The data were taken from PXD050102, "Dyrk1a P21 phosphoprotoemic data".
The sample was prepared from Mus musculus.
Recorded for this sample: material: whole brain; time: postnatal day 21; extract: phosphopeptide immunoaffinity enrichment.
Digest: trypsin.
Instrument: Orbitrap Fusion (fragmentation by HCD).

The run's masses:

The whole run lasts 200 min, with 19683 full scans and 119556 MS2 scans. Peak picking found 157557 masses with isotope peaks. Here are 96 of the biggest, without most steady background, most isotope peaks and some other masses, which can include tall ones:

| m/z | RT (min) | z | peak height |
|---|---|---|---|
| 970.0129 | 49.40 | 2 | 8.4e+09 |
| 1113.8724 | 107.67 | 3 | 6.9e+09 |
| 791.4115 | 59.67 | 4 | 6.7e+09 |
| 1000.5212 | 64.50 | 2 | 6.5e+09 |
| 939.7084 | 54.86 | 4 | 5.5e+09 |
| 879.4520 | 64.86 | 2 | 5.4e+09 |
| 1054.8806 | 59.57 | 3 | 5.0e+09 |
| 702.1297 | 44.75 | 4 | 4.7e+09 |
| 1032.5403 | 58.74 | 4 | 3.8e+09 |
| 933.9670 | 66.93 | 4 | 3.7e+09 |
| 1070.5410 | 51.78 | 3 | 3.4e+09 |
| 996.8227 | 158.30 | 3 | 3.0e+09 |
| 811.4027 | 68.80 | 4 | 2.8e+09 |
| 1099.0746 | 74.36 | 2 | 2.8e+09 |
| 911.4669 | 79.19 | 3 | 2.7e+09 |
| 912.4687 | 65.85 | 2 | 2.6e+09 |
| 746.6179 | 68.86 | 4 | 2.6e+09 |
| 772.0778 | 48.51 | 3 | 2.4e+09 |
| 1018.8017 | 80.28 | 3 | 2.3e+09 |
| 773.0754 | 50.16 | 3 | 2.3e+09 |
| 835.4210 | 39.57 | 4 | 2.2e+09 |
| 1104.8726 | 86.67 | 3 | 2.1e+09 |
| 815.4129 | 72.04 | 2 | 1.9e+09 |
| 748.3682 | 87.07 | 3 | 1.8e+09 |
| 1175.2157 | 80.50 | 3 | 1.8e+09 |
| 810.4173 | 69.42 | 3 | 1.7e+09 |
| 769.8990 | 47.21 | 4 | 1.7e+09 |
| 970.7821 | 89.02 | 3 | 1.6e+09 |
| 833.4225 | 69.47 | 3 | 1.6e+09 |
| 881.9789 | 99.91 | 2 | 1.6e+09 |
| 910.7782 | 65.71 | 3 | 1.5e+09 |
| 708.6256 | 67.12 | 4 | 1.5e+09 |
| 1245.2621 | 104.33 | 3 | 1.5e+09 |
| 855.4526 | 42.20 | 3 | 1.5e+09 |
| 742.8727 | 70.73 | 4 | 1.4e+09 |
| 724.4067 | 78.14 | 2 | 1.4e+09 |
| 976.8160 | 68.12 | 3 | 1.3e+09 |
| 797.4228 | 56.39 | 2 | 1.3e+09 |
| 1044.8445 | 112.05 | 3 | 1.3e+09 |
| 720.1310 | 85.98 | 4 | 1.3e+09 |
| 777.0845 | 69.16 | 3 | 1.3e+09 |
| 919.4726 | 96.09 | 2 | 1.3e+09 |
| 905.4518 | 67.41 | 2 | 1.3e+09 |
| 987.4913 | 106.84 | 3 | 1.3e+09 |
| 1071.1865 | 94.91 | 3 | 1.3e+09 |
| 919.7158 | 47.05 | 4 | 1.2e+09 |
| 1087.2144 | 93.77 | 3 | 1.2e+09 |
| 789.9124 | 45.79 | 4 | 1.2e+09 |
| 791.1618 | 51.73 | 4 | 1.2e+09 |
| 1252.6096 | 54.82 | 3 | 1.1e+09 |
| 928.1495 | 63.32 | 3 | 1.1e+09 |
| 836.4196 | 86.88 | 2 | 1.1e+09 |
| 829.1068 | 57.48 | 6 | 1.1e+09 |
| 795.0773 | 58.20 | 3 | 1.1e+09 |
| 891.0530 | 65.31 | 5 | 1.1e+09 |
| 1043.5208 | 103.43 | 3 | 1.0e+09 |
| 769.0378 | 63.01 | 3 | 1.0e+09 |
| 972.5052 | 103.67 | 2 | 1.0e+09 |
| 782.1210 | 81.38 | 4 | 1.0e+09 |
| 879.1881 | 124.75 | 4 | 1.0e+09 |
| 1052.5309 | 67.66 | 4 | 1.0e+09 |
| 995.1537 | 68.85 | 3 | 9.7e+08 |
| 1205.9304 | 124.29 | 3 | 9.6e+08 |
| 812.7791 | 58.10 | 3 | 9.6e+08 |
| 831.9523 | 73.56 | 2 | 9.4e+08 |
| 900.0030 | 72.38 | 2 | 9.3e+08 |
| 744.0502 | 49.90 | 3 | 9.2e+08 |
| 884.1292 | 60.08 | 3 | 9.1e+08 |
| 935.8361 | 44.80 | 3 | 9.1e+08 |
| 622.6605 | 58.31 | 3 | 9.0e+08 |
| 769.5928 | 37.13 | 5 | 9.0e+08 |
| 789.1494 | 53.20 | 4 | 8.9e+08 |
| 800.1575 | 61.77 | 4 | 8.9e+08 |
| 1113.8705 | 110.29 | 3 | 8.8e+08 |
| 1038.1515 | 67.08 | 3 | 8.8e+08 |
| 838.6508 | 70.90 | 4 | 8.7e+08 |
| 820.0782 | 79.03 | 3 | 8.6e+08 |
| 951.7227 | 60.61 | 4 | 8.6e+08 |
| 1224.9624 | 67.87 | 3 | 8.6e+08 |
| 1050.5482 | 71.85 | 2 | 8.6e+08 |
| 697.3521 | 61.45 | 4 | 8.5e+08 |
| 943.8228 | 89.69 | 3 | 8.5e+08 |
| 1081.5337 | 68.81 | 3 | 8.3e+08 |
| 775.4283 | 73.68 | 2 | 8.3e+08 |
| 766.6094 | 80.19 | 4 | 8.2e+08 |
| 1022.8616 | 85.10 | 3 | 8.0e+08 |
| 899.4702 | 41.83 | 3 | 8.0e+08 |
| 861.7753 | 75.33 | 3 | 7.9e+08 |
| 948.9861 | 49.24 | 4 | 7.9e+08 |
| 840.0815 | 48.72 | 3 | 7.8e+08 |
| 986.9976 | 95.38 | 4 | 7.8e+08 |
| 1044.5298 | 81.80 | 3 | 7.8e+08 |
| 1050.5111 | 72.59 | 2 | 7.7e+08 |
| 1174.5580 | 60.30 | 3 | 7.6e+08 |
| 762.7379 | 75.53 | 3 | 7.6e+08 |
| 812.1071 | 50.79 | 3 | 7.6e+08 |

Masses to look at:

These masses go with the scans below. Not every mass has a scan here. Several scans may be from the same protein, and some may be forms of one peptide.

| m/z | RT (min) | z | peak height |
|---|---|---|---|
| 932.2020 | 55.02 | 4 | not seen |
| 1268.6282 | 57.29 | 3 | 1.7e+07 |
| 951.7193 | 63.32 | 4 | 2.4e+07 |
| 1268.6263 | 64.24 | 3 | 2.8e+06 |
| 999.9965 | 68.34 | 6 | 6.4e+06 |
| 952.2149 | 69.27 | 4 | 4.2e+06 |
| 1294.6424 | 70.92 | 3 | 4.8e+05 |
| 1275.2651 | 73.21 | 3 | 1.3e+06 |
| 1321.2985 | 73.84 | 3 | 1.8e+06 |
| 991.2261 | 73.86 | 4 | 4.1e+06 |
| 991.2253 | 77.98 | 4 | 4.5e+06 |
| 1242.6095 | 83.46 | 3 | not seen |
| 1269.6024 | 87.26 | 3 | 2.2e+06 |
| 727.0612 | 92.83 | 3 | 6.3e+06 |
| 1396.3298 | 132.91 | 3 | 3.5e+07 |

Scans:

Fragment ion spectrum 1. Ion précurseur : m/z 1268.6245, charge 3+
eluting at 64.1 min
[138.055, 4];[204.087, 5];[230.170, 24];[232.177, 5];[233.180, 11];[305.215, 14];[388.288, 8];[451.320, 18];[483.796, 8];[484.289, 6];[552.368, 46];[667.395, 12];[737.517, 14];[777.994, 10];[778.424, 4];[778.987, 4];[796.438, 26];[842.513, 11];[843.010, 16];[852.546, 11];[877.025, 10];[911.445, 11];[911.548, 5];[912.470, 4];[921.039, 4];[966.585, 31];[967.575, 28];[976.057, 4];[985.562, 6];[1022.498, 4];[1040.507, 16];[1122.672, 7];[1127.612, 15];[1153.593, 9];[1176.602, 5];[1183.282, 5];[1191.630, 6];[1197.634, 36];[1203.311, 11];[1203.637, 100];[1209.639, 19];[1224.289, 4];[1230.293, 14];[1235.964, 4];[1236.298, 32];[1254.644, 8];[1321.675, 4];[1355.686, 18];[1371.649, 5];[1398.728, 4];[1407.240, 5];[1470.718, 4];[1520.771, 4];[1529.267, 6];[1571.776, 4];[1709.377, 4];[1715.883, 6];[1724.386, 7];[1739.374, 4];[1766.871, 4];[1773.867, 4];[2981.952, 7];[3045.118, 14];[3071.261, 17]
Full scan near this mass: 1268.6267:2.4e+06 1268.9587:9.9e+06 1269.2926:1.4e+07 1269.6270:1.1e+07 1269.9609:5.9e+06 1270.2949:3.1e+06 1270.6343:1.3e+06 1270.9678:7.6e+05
Explained peaks:
y1 +K[TMTpro] 451.320
y2 +T 552.368
y3 +D 667.395
y4 +E 796.438
y6 +ED 1040.507
y7 +I 1153.593
y8 +T 1254.644
y9 +T 1355.686
b1 +[TMTpro]-K[TMTpro] 737.517
b3 +ND 966.585
b3++ 483.796
b5 +GV 1122.672
b6++ +K[TMTpro] 777.994
b7++ +E 842.513
y4-H2O 778.424
y6-H2O 1022.498
b8-H3PO4++ 877.025
precursor-H3PO4+++ 1235.964
intact tag 305.215
b7++ 13C 843.010
Top hit: [TMTpro]-K[TMTpro]NDGVK[TMTpro]ES[Phospho]SES[Phospho]TNTTIEDEDTK[TMTpro], probability 40% / [TMTpro]-K[TMTpro]NDGVK[TMTpro]ES[Phospho]S[Phospho]ESTNTTIEDEDTK[TMTpro], probability 40% / [TMTpro]-K[TMTpro]NDGVK[TMTpro]ES[Phospho]SEST[Phospho]NTTIEDEDTK[TMTpro], probability 15%
The fragments leave the site open.
From: Calcium/calmodulin-dependent protein kinase type II subunit alpha (Camk2a, P11798)

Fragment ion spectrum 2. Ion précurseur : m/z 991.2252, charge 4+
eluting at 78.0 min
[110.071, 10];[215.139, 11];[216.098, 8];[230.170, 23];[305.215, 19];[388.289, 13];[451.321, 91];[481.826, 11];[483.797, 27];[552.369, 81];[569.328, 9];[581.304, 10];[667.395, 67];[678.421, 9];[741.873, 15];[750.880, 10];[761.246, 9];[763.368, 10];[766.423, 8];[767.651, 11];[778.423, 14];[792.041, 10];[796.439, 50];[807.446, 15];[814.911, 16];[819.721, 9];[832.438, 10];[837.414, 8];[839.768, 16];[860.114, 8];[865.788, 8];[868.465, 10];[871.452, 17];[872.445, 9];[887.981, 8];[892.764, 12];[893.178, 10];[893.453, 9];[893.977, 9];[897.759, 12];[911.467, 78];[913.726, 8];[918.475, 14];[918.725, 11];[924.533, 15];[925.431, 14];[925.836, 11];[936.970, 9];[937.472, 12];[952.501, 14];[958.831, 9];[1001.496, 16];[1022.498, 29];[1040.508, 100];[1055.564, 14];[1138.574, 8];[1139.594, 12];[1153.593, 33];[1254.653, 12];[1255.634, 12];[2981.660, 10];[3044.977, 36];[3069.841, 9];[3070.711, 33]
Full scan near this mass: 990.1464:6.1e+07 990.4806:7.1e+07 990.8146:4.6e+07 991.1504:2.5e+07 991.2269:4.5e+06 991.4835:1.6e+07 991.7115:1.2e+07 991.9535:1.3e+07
Explained peaks:
y1 +K[TMTpro] 451.321
y2 +T 552.369
y3 +D 667.395
y4 +E 796.439
y5 +D 911.467
y6 +E 1040.508
y7 +I 1153.593
y8 +T 1254.653
b7++ 750.880
b8++ +Q 814.911
b9++ +L 871.452
b9+++ 581.304
b10++ +M 936.970
b11++ +E 1001.496
y4-H2O 778.423
y5-H2O 893.453
y6-H2O 1022.498
b3-H3PO4++ 481.826
b7-H2O++ 741.873
b10-H3PO4++ 887.981
b11-H3PO4++ 952.501
internal-TI 215.139
internal-TN 216.098
intact tag 305.215
b10++ 13C 937.472
Top hit: [TMTpro]-RK[TMTpro]S[Phospho]SSS[Phospho]VQLMESSESTNTTIEDEDTK[TMTpro], probability 35% / [TMTpro]-RK[TMTpro]S[Phospho]SS[Phospho]SVQLMESSESTNTTIEDEDTK[TMTpro], probability 30% / [TMTpro]-RK[TMTpro]S[Phospho]S[Phospho]SSVQLMESSESTNTTIEDEDTK[TMTpro], probability 25%
The fragments leave the site open.
From: a variant or close relative of Calcium/calmodulin-dependent protein kinase type II subunit alpha (Camk2a, P11798)

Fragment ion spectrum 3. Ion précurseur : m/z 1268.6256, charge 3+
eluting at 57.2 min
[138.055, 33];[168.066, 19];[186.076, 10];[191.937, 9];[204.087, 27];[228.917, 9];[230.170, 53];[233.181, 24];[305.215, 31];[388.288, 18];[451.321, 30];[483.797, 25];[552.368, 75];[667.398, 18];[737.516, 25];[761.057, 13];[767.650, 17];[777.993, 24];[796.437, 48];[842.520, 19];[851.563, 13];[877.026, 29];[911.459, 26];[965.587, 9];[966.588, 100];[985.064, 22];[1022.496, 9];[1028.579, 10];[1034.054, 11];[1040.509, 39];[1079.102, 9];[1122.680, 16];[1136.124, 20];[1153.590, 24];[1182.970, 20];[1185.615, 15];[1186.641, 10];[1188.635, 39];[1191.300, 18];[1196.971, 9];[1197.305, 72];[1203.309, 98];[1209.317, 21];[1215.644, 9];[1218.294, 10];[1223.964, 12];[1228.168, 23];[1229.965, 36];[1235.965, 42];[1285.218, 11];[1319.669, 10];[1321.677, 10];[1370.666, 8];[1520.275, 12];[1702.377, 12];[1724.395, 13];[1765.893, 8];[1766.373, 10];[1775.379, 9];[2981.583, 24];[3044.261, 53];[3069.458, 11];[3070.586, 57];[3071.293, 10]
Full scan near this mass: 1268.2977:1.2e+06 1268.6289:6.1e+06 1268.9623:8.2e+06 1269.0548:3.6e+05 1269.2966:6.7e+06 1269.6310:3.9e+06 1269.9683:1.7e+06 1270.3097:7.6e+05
Explained peaks:
y1 +K[TMTpro] 451.321
y2 +T 552.368
y3 +D 667.398
y4 +E 796.437
y5 +D 911.459
y6 +E 1040.509
y7 +I 1153.590
b1 +[TMTpro]-K[TMTpro] 737.516
b2 +N 851.563
b3 +D 966.588
b3++ 483.797
b5 +GV 1122.680
b6++ +K[TMTpro] 777.993
b7++ +E 842.520
b10++ +S[Phospho]SE 1034.054
y6-H2O 1022.496
y19-H3PO4++ 1370.666
b8-H3PO4++ 877.026
b10-H3PO4++ 985.064
b11-H3PO4++ 1028.579
b12-H3PO4++ 1079.102
b13-H3PO4++ 1136.124
b14-H3PO4++ 1186.641
precursor-H3PO4+++ 1235.965
intact tag 305.215
Top hit: [TMTpro]-K[TMTpro]NDGVK[TMTpro]ES[Phospho]SESTNTT[Phospho]IEDEDTK[TMTpro], probability 70% / [TMTpro]-K[TMTpro]NDGVK[TMTpro]ES[Phospho]SESTNT[Phospho]TIEDEDTK[TMTpro], probability 25%
The fragments leave the site open.
From: Calcium/calmodulin-dependent protein kinase type II subunit alpha (Camk2a, P11798)

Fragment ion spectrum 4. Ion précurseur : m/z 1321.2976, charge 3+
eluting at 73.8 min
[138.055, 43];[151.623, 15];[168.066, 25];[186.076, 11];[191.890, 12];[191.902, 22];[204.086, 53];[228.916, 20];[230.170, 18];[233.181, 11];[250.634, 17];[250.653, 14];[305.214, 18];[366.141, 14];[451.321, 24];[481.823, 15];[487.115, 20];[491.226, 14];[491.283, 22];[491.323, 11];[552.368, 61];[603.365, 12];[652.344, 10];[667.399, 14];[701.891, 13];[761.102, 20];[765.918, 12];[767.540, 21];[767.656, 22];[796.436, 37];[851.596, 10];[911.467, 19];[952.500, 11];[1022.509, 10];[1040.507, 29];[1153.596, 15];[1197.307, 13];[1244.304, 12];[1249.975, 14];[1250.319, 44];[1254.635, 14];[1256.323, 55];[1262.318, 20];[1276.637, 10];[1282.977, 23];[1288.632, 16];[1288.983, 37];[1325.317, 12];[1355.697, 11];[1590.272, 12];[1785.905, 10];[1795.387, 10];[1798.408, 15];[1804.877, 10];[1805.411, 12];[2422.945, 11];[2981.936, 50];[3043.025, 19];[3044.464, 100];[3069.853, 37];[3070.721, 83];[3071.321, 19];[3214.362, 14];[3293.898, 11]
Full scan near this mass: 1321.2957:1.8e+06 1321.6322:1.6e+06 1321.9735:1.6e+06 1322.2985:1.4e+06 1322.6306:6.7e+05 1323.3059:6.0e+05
Explained peaks:
y1 +K[TMTpro] 451.321
y2 +T 552.368
y3 +D 667.399
y4 +E 796.436
y5 +D 911.467
y6 +E 1040.507
y7 +I 1153.596
y8 +T 1254.635
y9 +T 1355.697
y6-H2O 1022.509
b3-H3PO4++ 481.823
b7-H3PO4++ 701.891
b8-H3PO4++ 765.918
b11-H3PO4++ 952.500
precursor-H3PO4+++ 1288.632
intact tag 305.214
Top hit: [TMTpro]-RK[TMTpro]S[Phospho]SSS[Phospho]VQLMESSESTNTTIEDEDTK[TMTpro], probability 40% / [TMTpro]-RK[TMTpro]S[Phospho]SS[Phospho]SVQLMESSESTNTTIEDEDTK[TMTpro], probability 25% / [TMTpro]-RK[TMTpro]S[Phospho]S[Phospho]SSVQLMESSESTNTTIEDEDTK[TMTpro], probability 25%
The fragments leave the site open.
From: a variant or close relative of Calcium/calmodulin-dependent protein kinase type II subunit alpha (Camk2a, P11798)

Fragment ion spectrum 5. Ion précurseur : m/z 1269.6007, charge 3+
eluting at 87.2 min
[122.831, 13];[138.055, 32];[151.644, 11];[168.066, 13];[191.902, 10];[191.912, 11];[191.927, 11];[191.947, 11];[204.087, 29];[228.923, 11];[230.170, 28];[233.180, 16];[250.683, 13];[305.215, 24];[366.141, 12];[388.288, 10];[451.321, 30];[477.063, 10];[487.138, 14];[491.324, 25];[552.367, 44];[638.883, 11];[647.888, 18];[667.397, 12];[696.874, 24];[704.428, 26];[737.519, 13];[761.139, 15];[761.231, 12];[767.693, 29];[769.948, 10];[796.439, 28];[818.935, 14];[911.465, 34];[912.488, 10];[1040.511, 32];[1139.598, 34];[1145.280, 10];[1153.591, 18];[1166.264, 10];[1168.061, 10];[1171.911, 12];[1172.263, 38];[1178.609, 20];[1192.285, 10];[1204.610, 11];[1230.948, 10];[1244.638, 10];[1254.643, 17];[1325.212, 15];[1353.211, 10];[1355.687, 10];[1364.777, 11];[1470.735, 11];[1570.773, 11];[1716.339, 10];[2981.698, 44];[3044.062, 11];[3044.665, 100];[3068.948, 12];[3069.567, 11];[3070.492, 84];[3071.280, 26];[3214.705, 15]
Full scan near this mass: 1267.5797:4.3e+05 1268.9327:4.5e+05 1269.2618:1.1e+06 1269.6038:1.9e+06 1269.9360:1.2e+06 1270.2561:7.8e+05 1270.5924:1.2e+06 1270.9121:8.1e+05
Explained peaks:
y1 +K[TMTpro] 451.321
y2 +T 552.367
y3 +D 667.397
y4 +E 796.439
y5 +D 911.465
y6 +E 1040.511
y7 +I 1153.591
y8 +T 1254.643
y9 +T 1355.687
y11 +TN 1570.773
b1 +[TMTpro]-K[TMTpro] 737.519
b7++ 696.874
b9++ +LM 818.935
b7-H3PO4++ 647.888
b8-H3PO4++ 704.428
b9-H3PO4++ 769.948
intact tag 305.215
Top hit: [TMTpro]-K[TMTpro]SSSS[Phospho]VQLMESS[Phospho]ESTNTTIEDEDTK[TMTpro] picked at isotope +1, probability 10% / [TMTpro]-K[TMTpro]SS[Phospho]SSVQLMESS[Phospho]ESTNTTIEDEDTK[TMTpro] picked at isotope +1, probability 10% / [TMTpro]-K[TMTpro]SSSS[Phospho]VQLMESSES[Phospho]TNTTIEDEDTK[TMTpro] picked at isotope +1, probability 10% / [TMTpro]-K[TMTpro]SS[Phospho]SSVQLMESSES[Phospho]TNTTIEDEDTK[TMTpro] picked at isotope +1, probability 10% / none of these, probability 60%
The fragments leave the site open.
From: a variant or close relative of Calcium/calmodulin-dependent protein kinase type II subunit alpha (Camk2a, P11798), if the peptide is right

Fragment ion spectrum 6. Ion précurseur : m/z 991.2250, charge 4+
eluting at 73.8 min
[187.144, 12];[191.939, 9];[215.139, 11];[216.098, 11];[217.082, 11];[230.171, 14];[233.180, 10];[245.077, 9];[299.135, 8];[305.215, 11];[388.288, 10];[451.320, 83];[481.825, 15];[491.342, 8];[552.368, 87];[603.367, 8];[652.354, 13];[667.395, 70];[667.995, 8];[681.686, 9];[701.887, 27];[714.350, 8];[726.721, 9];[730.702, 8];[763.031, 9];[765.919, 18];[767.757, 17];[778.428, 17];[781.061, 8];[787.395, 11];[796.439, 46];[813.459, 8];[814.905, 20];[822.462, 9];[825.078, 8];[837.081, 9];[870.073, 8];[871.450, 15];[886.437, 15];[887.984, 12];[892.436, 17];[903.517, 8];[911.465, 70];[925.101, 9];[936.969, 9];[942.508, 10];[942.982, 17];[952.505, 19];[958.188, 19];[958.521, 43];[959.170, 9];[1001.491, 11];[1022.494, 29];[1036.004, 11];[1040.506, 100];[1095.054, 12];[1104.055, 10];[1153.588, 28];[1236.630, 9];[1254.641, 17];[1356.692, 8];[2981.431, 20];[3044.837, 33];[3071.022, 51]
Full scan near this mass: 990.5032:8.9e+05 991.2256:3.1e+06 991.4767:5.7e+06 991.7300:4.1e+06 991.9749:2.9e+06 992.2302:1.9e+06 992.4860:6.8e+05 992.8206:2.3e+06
Explained peaks:
y1 +K[TMTpro] 451.320
y2 +T 552.368
y3 +D 667.395
y4 +E 796.439
y5 +D 911.465
y6 +E 1040.506
y7 +I 1153.588
y8 +T 1254.641
b8++ 814.905
b9++ +L 871.450
b10++ +M 936.969
b11++ +E 1001.491
b11+++ 667.995
y4-H2O 778.428
y6-H2O 1022.494
y8-H2O 1236.630
b3-H3PO4++ 481.825
b6-H3PO4++ 652.354
b7-H3PO4++ 701.887
b8-H3PO4++ 765.919
b9-H3PO4++ 822.462
b10-H3PO4++ 887.984
b11-H3PO4++ 952.505
b12-H2O++ 1036.004
b14-H3PO4++ 1104.055
internal-TI-CO 187.144
internal-TI 215.139
internal-TN 216.098
internal-ES 217.082
internal-ED 245.077
intact tag 305.215
Top hit: [TMTpro]-RK[TMTpro]S[Phospho]SSS[Phospho]VQLMESSESTNTTIEDEDTK[TMTpro], probability 40% / [TMTpro]-RK[TMTpro]S[Phospho]SS[Phospho]SVQLMESSESTNTTIEDEDTK[TMTpro], probability 30% / [TMTpro]-RK[TMTpro]S[Phospho]S[Phospho]SSVQLMESSESTNTTIEDEDTK[TMTpro], probability 20%
The fragments leave the site open.
From: a variant or close relative of Calcium/calmodulin-dependent protein kinase type II subunit alpha (Camk2a, P11798)

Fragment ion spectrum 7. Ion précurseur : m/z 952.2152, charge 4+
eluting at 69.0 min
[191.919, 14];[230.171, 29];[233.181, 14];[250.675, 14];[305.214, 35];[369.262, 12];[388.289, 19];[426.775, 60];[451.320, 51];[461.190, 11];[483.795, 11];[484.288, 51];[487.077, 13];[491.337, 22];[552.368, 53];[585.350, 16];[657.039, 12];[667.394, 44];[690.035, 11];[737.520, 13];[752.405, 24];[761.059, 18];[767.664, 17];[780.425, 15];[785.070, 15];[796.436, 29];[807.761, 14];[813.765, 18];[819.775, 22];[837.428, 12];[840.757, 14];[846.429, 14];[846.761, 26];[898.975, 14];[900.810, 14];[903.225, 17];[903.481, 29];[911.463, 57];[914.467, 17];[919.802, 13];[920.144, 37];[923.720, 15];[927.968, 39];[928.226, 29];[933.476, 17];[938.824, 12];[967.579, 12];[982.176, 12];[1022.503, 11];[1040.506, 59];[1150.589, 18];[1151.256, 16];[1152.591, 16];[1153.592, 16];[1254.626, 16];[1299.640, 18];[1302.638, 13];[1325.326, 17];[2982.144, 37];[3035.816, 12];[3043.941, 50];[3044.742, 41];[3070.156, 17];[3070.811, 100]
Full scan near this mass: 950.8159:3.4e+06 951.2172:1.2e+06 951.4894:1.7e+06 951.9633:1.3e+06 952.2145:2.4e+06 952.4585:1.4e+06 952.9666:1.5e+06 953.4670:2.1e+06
Explained peaks:
y1 +K[TMTpro] 451.320
y2 +T 552.368
y3 +D 667.394
y4 +E 796.436
y5 +D 911.463
y6 +E 1040.506
y7 +I 1153.592
b1 +[TMTpro]-K[TMTpro] 737.520
b1++ 369.262
y6-H2O 1022.503
intact tag 305.214
Top hit: [TMTpro]-K[TMTpro]SSS[Phospho]S[Phospho]VQLMESSESTNTTIEDEDTK[TMTpro], probability 10% / [TMTpro]-K[TMTpro]SS[Phospho]SS[Phospho]VQLMESSESTNTTIEDEDTK[TMTpro], probability 10% / [TMTpro]-K[TMTpro]SS[Phospho]S[Phospho]SVQLMESSESTNTTIEDEDTK[TMTpro], probability 10% / [TMTpro]-K[TMTpro]S[Phospho]SSS[Phospho]VQLMESSESTNTTIEDEDTK[TMTpro], probability 5% / none of these, probability 65%
The fragments leave the site open.
From: a variant or close relative of Calcium/calmodulin-dependent protein kinase type II subunit alpha (Camk2a, P11798), if the peptide is right

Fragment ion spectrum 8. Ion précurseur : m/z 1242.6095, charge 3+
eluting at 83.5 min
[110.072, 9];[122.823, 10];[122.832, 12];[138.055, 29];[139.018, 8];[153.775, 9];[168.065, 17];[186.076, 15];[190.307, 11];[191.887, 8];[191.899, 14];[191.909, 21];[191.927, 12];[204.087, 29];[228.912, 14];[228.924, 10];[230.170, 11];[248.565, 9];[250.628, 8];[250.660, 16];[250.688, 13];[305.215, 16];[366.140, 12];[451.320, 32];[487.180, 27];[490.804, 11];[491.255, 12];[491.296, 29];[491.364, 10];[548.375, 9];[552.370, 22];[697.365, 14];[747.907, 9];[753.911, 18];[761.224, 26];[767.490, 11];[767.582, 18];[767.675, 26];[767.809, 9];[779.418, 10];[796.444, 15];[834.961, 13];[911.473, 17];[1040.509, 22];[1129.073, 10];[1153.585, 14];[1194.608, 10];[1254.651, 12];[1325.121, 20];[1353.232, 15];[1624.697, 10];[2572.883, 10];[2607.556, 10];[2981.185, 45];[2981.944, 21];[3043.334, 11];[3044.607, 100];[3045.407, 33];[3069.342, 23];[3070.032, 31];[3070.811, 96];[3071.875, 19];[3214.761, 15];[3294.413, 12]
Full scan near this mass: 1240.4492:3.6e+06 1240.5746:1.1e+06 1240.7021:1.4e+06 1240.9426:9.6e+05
Explained peaks:
y1 +K[TMTpro] 451.320
y2 +T 552.370
y4 +ED 796.444
y5 +D 911.473
y6 +E 1040.509
y7 +I 1153.585
y8 +T 1254.651
y4-NH3 779.418
b4-H3PO4++ 490.804
intact tag 305.215
Top hit: [TMTpro]-K[TMTpro]SSS[Phospho]SVQLMESSESTNTTIEDEDTK[TMTpro], probability 30% / [TMTpro]-K[TMTpro]SS[Phospho]SSVQLMESSESTNTTIEDEDTK[TMTpro], probability 20% / [TMTpro]-K[TMTpro]S[Phospho]SSSVQLMESSESTNTTIEDEDTK[TMTpro], probability 20% / none of these, probability 30%
The fragments leave the site open.
From: a variant or close relative of Calcium/calmodulin-dependent protein kinase type II subunit alpha (Camk2a, P11798), if the peptide is right

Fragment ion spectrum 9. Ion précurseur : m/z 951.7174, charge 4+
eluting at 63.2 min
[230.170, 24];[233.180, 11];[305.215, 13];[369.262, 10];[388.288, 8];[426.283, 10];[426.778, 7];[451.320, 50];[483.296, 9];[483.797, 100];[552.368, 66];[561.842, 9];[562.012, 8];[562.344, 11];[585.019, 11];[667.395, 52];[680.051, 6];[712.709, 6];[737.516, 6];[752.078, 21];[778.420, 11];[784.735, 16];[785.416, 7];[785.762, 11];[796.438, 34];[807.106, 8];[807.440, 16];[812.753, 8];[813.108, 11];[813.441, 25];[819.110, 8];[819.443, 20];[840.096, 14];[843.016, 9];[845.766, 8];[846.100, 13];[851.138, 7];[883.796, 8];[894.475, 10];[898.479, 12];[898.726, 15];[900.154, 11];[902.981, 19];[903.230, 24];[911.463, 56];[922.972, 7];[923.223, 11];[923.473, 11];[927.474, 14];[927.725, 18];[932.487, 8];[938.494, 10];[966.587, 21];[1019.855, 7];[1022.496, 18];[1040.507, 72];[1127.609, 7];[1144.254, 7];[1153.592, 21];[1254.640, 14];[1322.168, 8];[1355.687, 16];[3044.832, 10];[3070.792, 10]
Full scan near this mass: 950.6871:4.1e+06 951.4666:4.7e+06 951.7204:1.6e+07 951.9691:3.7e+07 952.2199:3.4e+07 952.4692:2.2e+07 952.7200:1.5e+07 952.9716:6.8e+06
Explained peaks:
y1 +K[TMTpro] 451.320
y2 +T 552.368
y3 +D 667.395
y4 +E 796.438
y5 +D 911.463
y6 +E 1040.507
y7 +I 1153.592
y8 +T 1254.640
y9 +T 1355.687
b1 +[TMTpro]-K[TMTpro] 737.516
b1++ 369.262
b2++ +N 426.283
b3 +D 966.587
b3++ 483.797
b5++ +GV 561.842
b7+++ +K[TMTpro]E 562.012
y4-H2O 778.420
y6-H2O 1022.496
intact tag 305.215
b7+++ 13C 562.344
Top hit: [TMTpro]-K[TMTpro]NDGVK[TMTpro]ES[Phospho]S[Phospho]ESTNTTIEDEDTK[TMTpro], probability 25% / [TMTpro]-K[TMTpro]NDGVK[TMTpro]ESS[Phospho]ES[Phospho]TNTTIEDEDTK[TMTpro], probability 20% / [TMTpro]-K[TMTpro]NDGVK[TMTpro]ES[Phospho]SES[Phospho]TNTTIEDEDTK[TMTpro], probability 20% / [TMTpro]-K[TMTpro]NDGVK[TMTpro]ESSES[Phospho]T[Phospho]NTTIEDEDTK[TMTpro], probability 10% / none of these, probability 25%
The fragments leave the site open.
From: Calcium/calmodulin-dependent protein kinase type II subunit alpha (Camk2a, P11798), if the peptide is right

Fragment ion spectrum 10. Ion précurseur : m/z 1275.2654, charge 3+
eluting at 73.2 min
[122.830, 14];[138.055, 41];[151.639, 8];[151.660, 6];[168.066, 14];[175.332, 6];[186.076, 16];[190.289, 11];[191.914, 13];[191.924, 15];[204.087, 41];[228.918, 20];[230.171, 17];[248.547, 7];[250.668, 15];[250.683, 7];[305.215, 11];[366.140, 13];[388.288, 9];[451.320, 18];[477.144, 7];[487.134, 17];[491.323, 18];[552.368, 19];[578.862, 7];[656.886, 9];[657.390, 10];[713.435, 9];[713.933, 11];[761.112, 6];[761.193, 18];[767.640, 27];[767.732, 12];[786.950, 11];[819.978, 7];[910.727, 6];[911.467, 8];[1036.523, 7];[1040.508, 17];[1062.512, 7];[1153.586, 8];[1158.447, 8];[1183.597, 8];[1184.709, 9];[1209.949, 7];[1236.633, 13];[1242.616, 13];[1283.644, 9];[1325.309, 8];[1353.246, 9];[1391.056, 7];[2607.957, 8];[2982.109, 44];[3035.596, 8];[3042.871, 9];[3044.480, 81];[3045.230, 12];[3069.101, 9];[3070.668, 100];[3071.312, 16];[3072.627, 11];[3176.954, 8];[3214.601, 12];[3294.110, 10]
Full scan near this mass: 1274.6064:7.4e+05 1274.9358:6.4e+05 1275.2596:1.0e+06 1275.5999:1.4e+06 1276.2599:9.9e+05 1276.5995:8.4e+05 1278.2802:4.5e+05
Explained peaks:
y1 +K[TMTpro] 451.320
y2 +T 552.368
y5 +DED 911.467
y6 +E 1040.508
y7 +I 1153.586
b6 1184.709
b7++ +Q 656.886
b8++ +L 713.435
b9++ +M[Oxidation] 786.950
y8-H3PO4 1236.633
intact tag 305.215
b7++ 13C 657.390
b8++ 13C 713.933
Top hit: [TMTpro]-K[TMTpro]SSSSVQLM[Oxidation]ESS[Phospho]ESTNTT[Phospho]IEDEDTK[TMTpro] picked at isotope +2, probability 15% / [TMTpro]-K[TMTpro]SSSSVQLM[Oxidation]ESSES[Phospho]TNTT[Phospho]IEDEDTK[TMTpro] picked at isotope +2, probability 15% / [TMTpro]-K[TMTpro]SSSSVQLM[Oxidation]ES[Phospho]SESTNTT[Phospho]IEDEDTK[TMTpro] picked at isotope +2, probability 15% / [TMTpro]-K[TMTpro]SSSSVQLM[Oxidation]ESSEST[Phospho]NTT[Phospho]IEDEDTK[TMTpro] picked at isotope +2, probability 10% / none of these, probability 45%
The fragments leave the site open.
From: a variant or close relative of Calcium/calmodulin-dependent protein kinase type II subunit alpha (Camk2a, P11798), if the peptide is right

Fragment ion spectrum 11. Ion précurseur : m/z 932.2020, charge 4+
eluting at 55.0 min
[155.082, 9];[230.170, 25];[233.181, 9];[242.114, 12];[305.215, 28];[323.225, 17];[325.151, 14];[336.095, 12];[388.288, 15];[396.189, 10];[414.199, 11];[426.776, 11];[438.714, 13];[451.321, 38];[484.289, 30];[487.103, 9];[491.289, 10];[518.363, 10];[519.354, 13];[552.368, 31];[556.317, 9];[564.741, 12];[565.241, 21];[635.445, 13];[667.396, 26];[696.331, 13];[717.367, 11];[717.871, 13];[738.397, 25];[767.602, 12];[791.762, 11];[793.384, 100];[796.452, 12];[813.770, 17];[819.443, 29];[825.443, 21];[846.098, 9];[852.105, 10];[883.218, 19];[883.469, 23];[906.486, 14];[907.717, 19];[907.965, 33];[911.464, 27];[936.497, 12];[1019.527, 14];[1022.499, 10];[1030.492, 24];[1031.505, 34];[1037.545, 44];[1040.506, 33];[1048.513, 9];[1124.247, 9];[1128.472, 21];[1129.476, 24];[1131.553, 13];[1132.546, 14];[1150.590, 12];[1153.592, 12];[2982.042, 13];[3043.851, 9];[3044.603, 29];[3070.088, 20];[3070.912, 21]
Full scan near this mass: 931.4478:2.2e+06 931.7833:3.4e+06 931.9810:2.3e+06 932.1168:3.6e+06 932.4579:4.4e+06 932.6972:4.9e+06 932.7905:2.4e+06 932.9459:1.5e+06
Explained peaks:
y1 +K[TMTpro] 451.321
y2 +T 552.368
y3 +D 667.396
y5 +DE 911.464
y6 +E 1040.506
y7 +I 1153.592
y6-H2O 1022.499
precursor-H3PO4++++ 907.717
intact tag 305.215
precursor-H3PO4++++ 13C 907.965
Top hit: [TMTpro]-K[TMTpro]SSSS[Phospho]VQLMESSESTNTTIEDEDTK[TMTpro], probability 20% / [TMTpro]-K[TMTpro]SSS[Phospho]SVQLMESSESTNTTIEDEDTK[TMTpro], probability 15% / [TMTpro]-K[TMTpro]SS[Phospho]SSVQLMESSESTNTTIEDEDTK[TMTpro], probability 10% / [TMTpro]-K[TMTpro]SSSSVQLMES[Phospho]SESTNTTIEDEDTK[TMTpro], probability 10% / none of these, probability 45%
The fragments leave the site open.
From: a variant or close relative of Calcium/calmodulin-dependent protein kinase type II subunit alpha (Camk2a, P11798), if the peptide is right

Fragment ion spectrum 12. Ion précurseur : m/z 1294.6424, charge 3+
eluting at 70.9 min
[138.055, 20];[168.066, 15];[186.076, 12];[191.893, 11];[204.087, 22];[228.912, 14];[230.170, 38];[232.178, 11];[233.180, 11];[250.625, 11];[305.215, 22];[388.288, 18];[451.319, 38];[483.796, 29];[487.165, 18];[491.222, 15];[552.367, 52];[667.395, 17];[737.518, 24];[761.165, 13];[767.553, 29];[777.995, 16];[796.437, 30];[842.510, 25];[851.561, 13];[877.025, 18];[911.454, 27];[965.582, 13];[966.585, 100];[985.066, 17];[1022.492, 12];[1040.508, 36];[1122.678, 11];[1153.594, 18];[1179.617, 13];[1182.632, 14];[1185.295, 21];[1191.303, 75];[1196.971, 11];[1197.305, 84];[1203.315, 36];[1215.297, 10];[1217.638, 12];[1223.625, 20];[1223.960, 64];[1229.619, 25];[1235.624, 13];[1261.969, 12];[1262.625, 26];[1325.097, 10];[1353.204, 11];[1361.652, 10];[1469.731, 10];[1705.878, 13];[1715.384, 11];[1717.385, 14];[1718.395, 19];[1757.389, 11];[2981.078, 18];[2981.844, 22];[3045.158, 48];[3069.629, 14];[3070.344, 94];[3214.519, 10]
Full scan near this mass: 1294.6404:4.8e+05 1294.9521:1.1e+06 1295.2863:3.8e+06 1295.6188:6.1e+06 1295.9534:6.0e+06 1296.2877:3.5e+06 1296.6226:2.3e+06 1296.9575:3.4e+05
Explained peaks:
y1 +K[TMTpro] 451.319
y2 +T 552.367
y3 +D 667.395
y4 +E 796.437
y6 +ED 1040.508
y7 +I 1153.594
y10 +NTT 1469.731
y6-H2O 1022.492
intact tag 305.215
Top hit: [TMTpro]-RK[TMTpro]SSSSVQLMESS[Phospho]ESTNTTIEDEDTK[TMTpro], probability 25% / [TMTpro]-RK[TMTpro]SSSSVQLMES[Phospho]SESTNTTIEDEDTK[TMTpro], probability 25% / [TMTpro]-RK[TMTpro]SSSSVQLMESSES[Phospho]TNTTIEDEDTK[TMTpro], probability 20% / [TMTpro]-RK[TMTpro]SSSSVQLMESSEST[Phospho]NTTIEDEDTK[TMTpro], probability 15% / none of these, probability 15%
The fragments leave the site open.
From: a variant or close relative of Calcium/calmodulin-dependent protein kinase type II subunit alpha (Camk2a, P11798), if the peptide is right

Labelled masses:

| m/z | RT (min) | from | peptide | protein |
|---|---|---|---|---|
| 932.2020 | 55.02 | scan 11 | [TMTpro]-K[TMTpro]SSSS[Phospho]VQLMESSESTNTTIEDEDTK[TMTpro] (only a guess) | a variant or close relative of Camk2a, if the peptide is right |
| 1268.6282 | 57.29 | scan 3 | [TMTpro]-K[TMTpro]NDGVK[TMTpro]ES[Phospho]SESTNTT[Phospho]IEDEDTK[TMTpro] (site uncertain) | Camk2a |
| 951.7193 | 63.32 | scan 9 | [TMTpro]-K[TMTpro]NDGVK[TMTpro]ES[Phospho]S[Phospho]ESTNTTIEDEDTK[TMTpro] (only a guess) | Camk2a, if the peptide is right |
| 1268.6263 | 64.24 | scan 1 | [TMTpro]-K[TMTpro]NDGVK[TMTpro]ES[Phospho]SES[Phospho]TNTTIEDEDTK[TMTpro] (site uncertain) | Camk2a |
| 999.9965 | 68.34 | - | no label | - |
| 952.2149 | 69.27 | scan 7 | [TMTpro]-K[TMTpro]SSS[Phospho]S[Phospho]VQLMESSESTNTTIEDEDTK[TMTpro] (only a guess) | a variant or close relative of Camk2a, if the peptide is right |
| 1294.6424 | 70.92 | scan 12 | [TMTpro]-RK[TMTpro]SSSSVQLMESS[Phospho]ESTNTTIEDEDTK[TMTpro] (only a guess) | a variant or close relative of Camk2a, if the peptide is right |
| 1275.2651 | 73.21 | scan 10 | [TMTpro]-K[TMTpro]SSSSVQLM[Oxidation]ESS[Phospho]ESTNTT[Phospho]IEDEDTK[TMTpro] picked at isotope +2 (only a guess) | a variant or close relative of Camk2a, if the peptide is right |
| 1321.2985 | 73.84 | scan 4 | [TMTpro]-RK[TMTpro]S[Phospho]SSS[Phospho]VQLMESSESTNTTIEDEDTK[TMTpro] (site uncertain) | a variant or close relative of Camk2a |
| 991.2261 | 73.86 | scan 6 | [TMTpro]-RK[TMTpro]S[Phospho]SSS[Phospho]VQLMESSESTNTTIEDEDTK[TMTpro] (site uncertain) | a variant or close relative of Camk2a |
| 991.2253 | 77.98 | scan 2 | [TMTpro]-RK[TMTpro]S[Phospho]SSS[Phospho]VQLMESSESTNTTIEDEDTK[TMTpro] (site uncertain) | a variant or close relative of Camk2a |
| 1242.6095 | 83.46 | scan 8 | [TMTpro]-K[TMTpro]SSS[Phospho]SVQLMESSESTNTTIEDEDTK[TMTpro] (only a guess) | a variant or close relative of Camk2a, if the peptide is right |
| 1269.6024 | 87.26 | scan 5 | [TMTpro]-K[TMTpro]SSSS[Phospho]VQLMESS[Phospho]ESTNTTIEDEDTK[TMTpro] picked at isotope +1 (only a guess) | a variant or close relative of Camk2a, if the peptide is right |
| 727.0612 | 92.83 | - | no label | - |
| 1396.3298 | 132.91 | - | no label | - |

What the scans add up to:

- Scans 1, 2, 3, 4 and 6: 2 peptides of Calcium/calmodulin-dependent protein kinase type II subunit alpha (Camk2a, P11798) or of its close relatives. Scans 5, 7, 8, 9, 10, 11 and 12 may belong here too.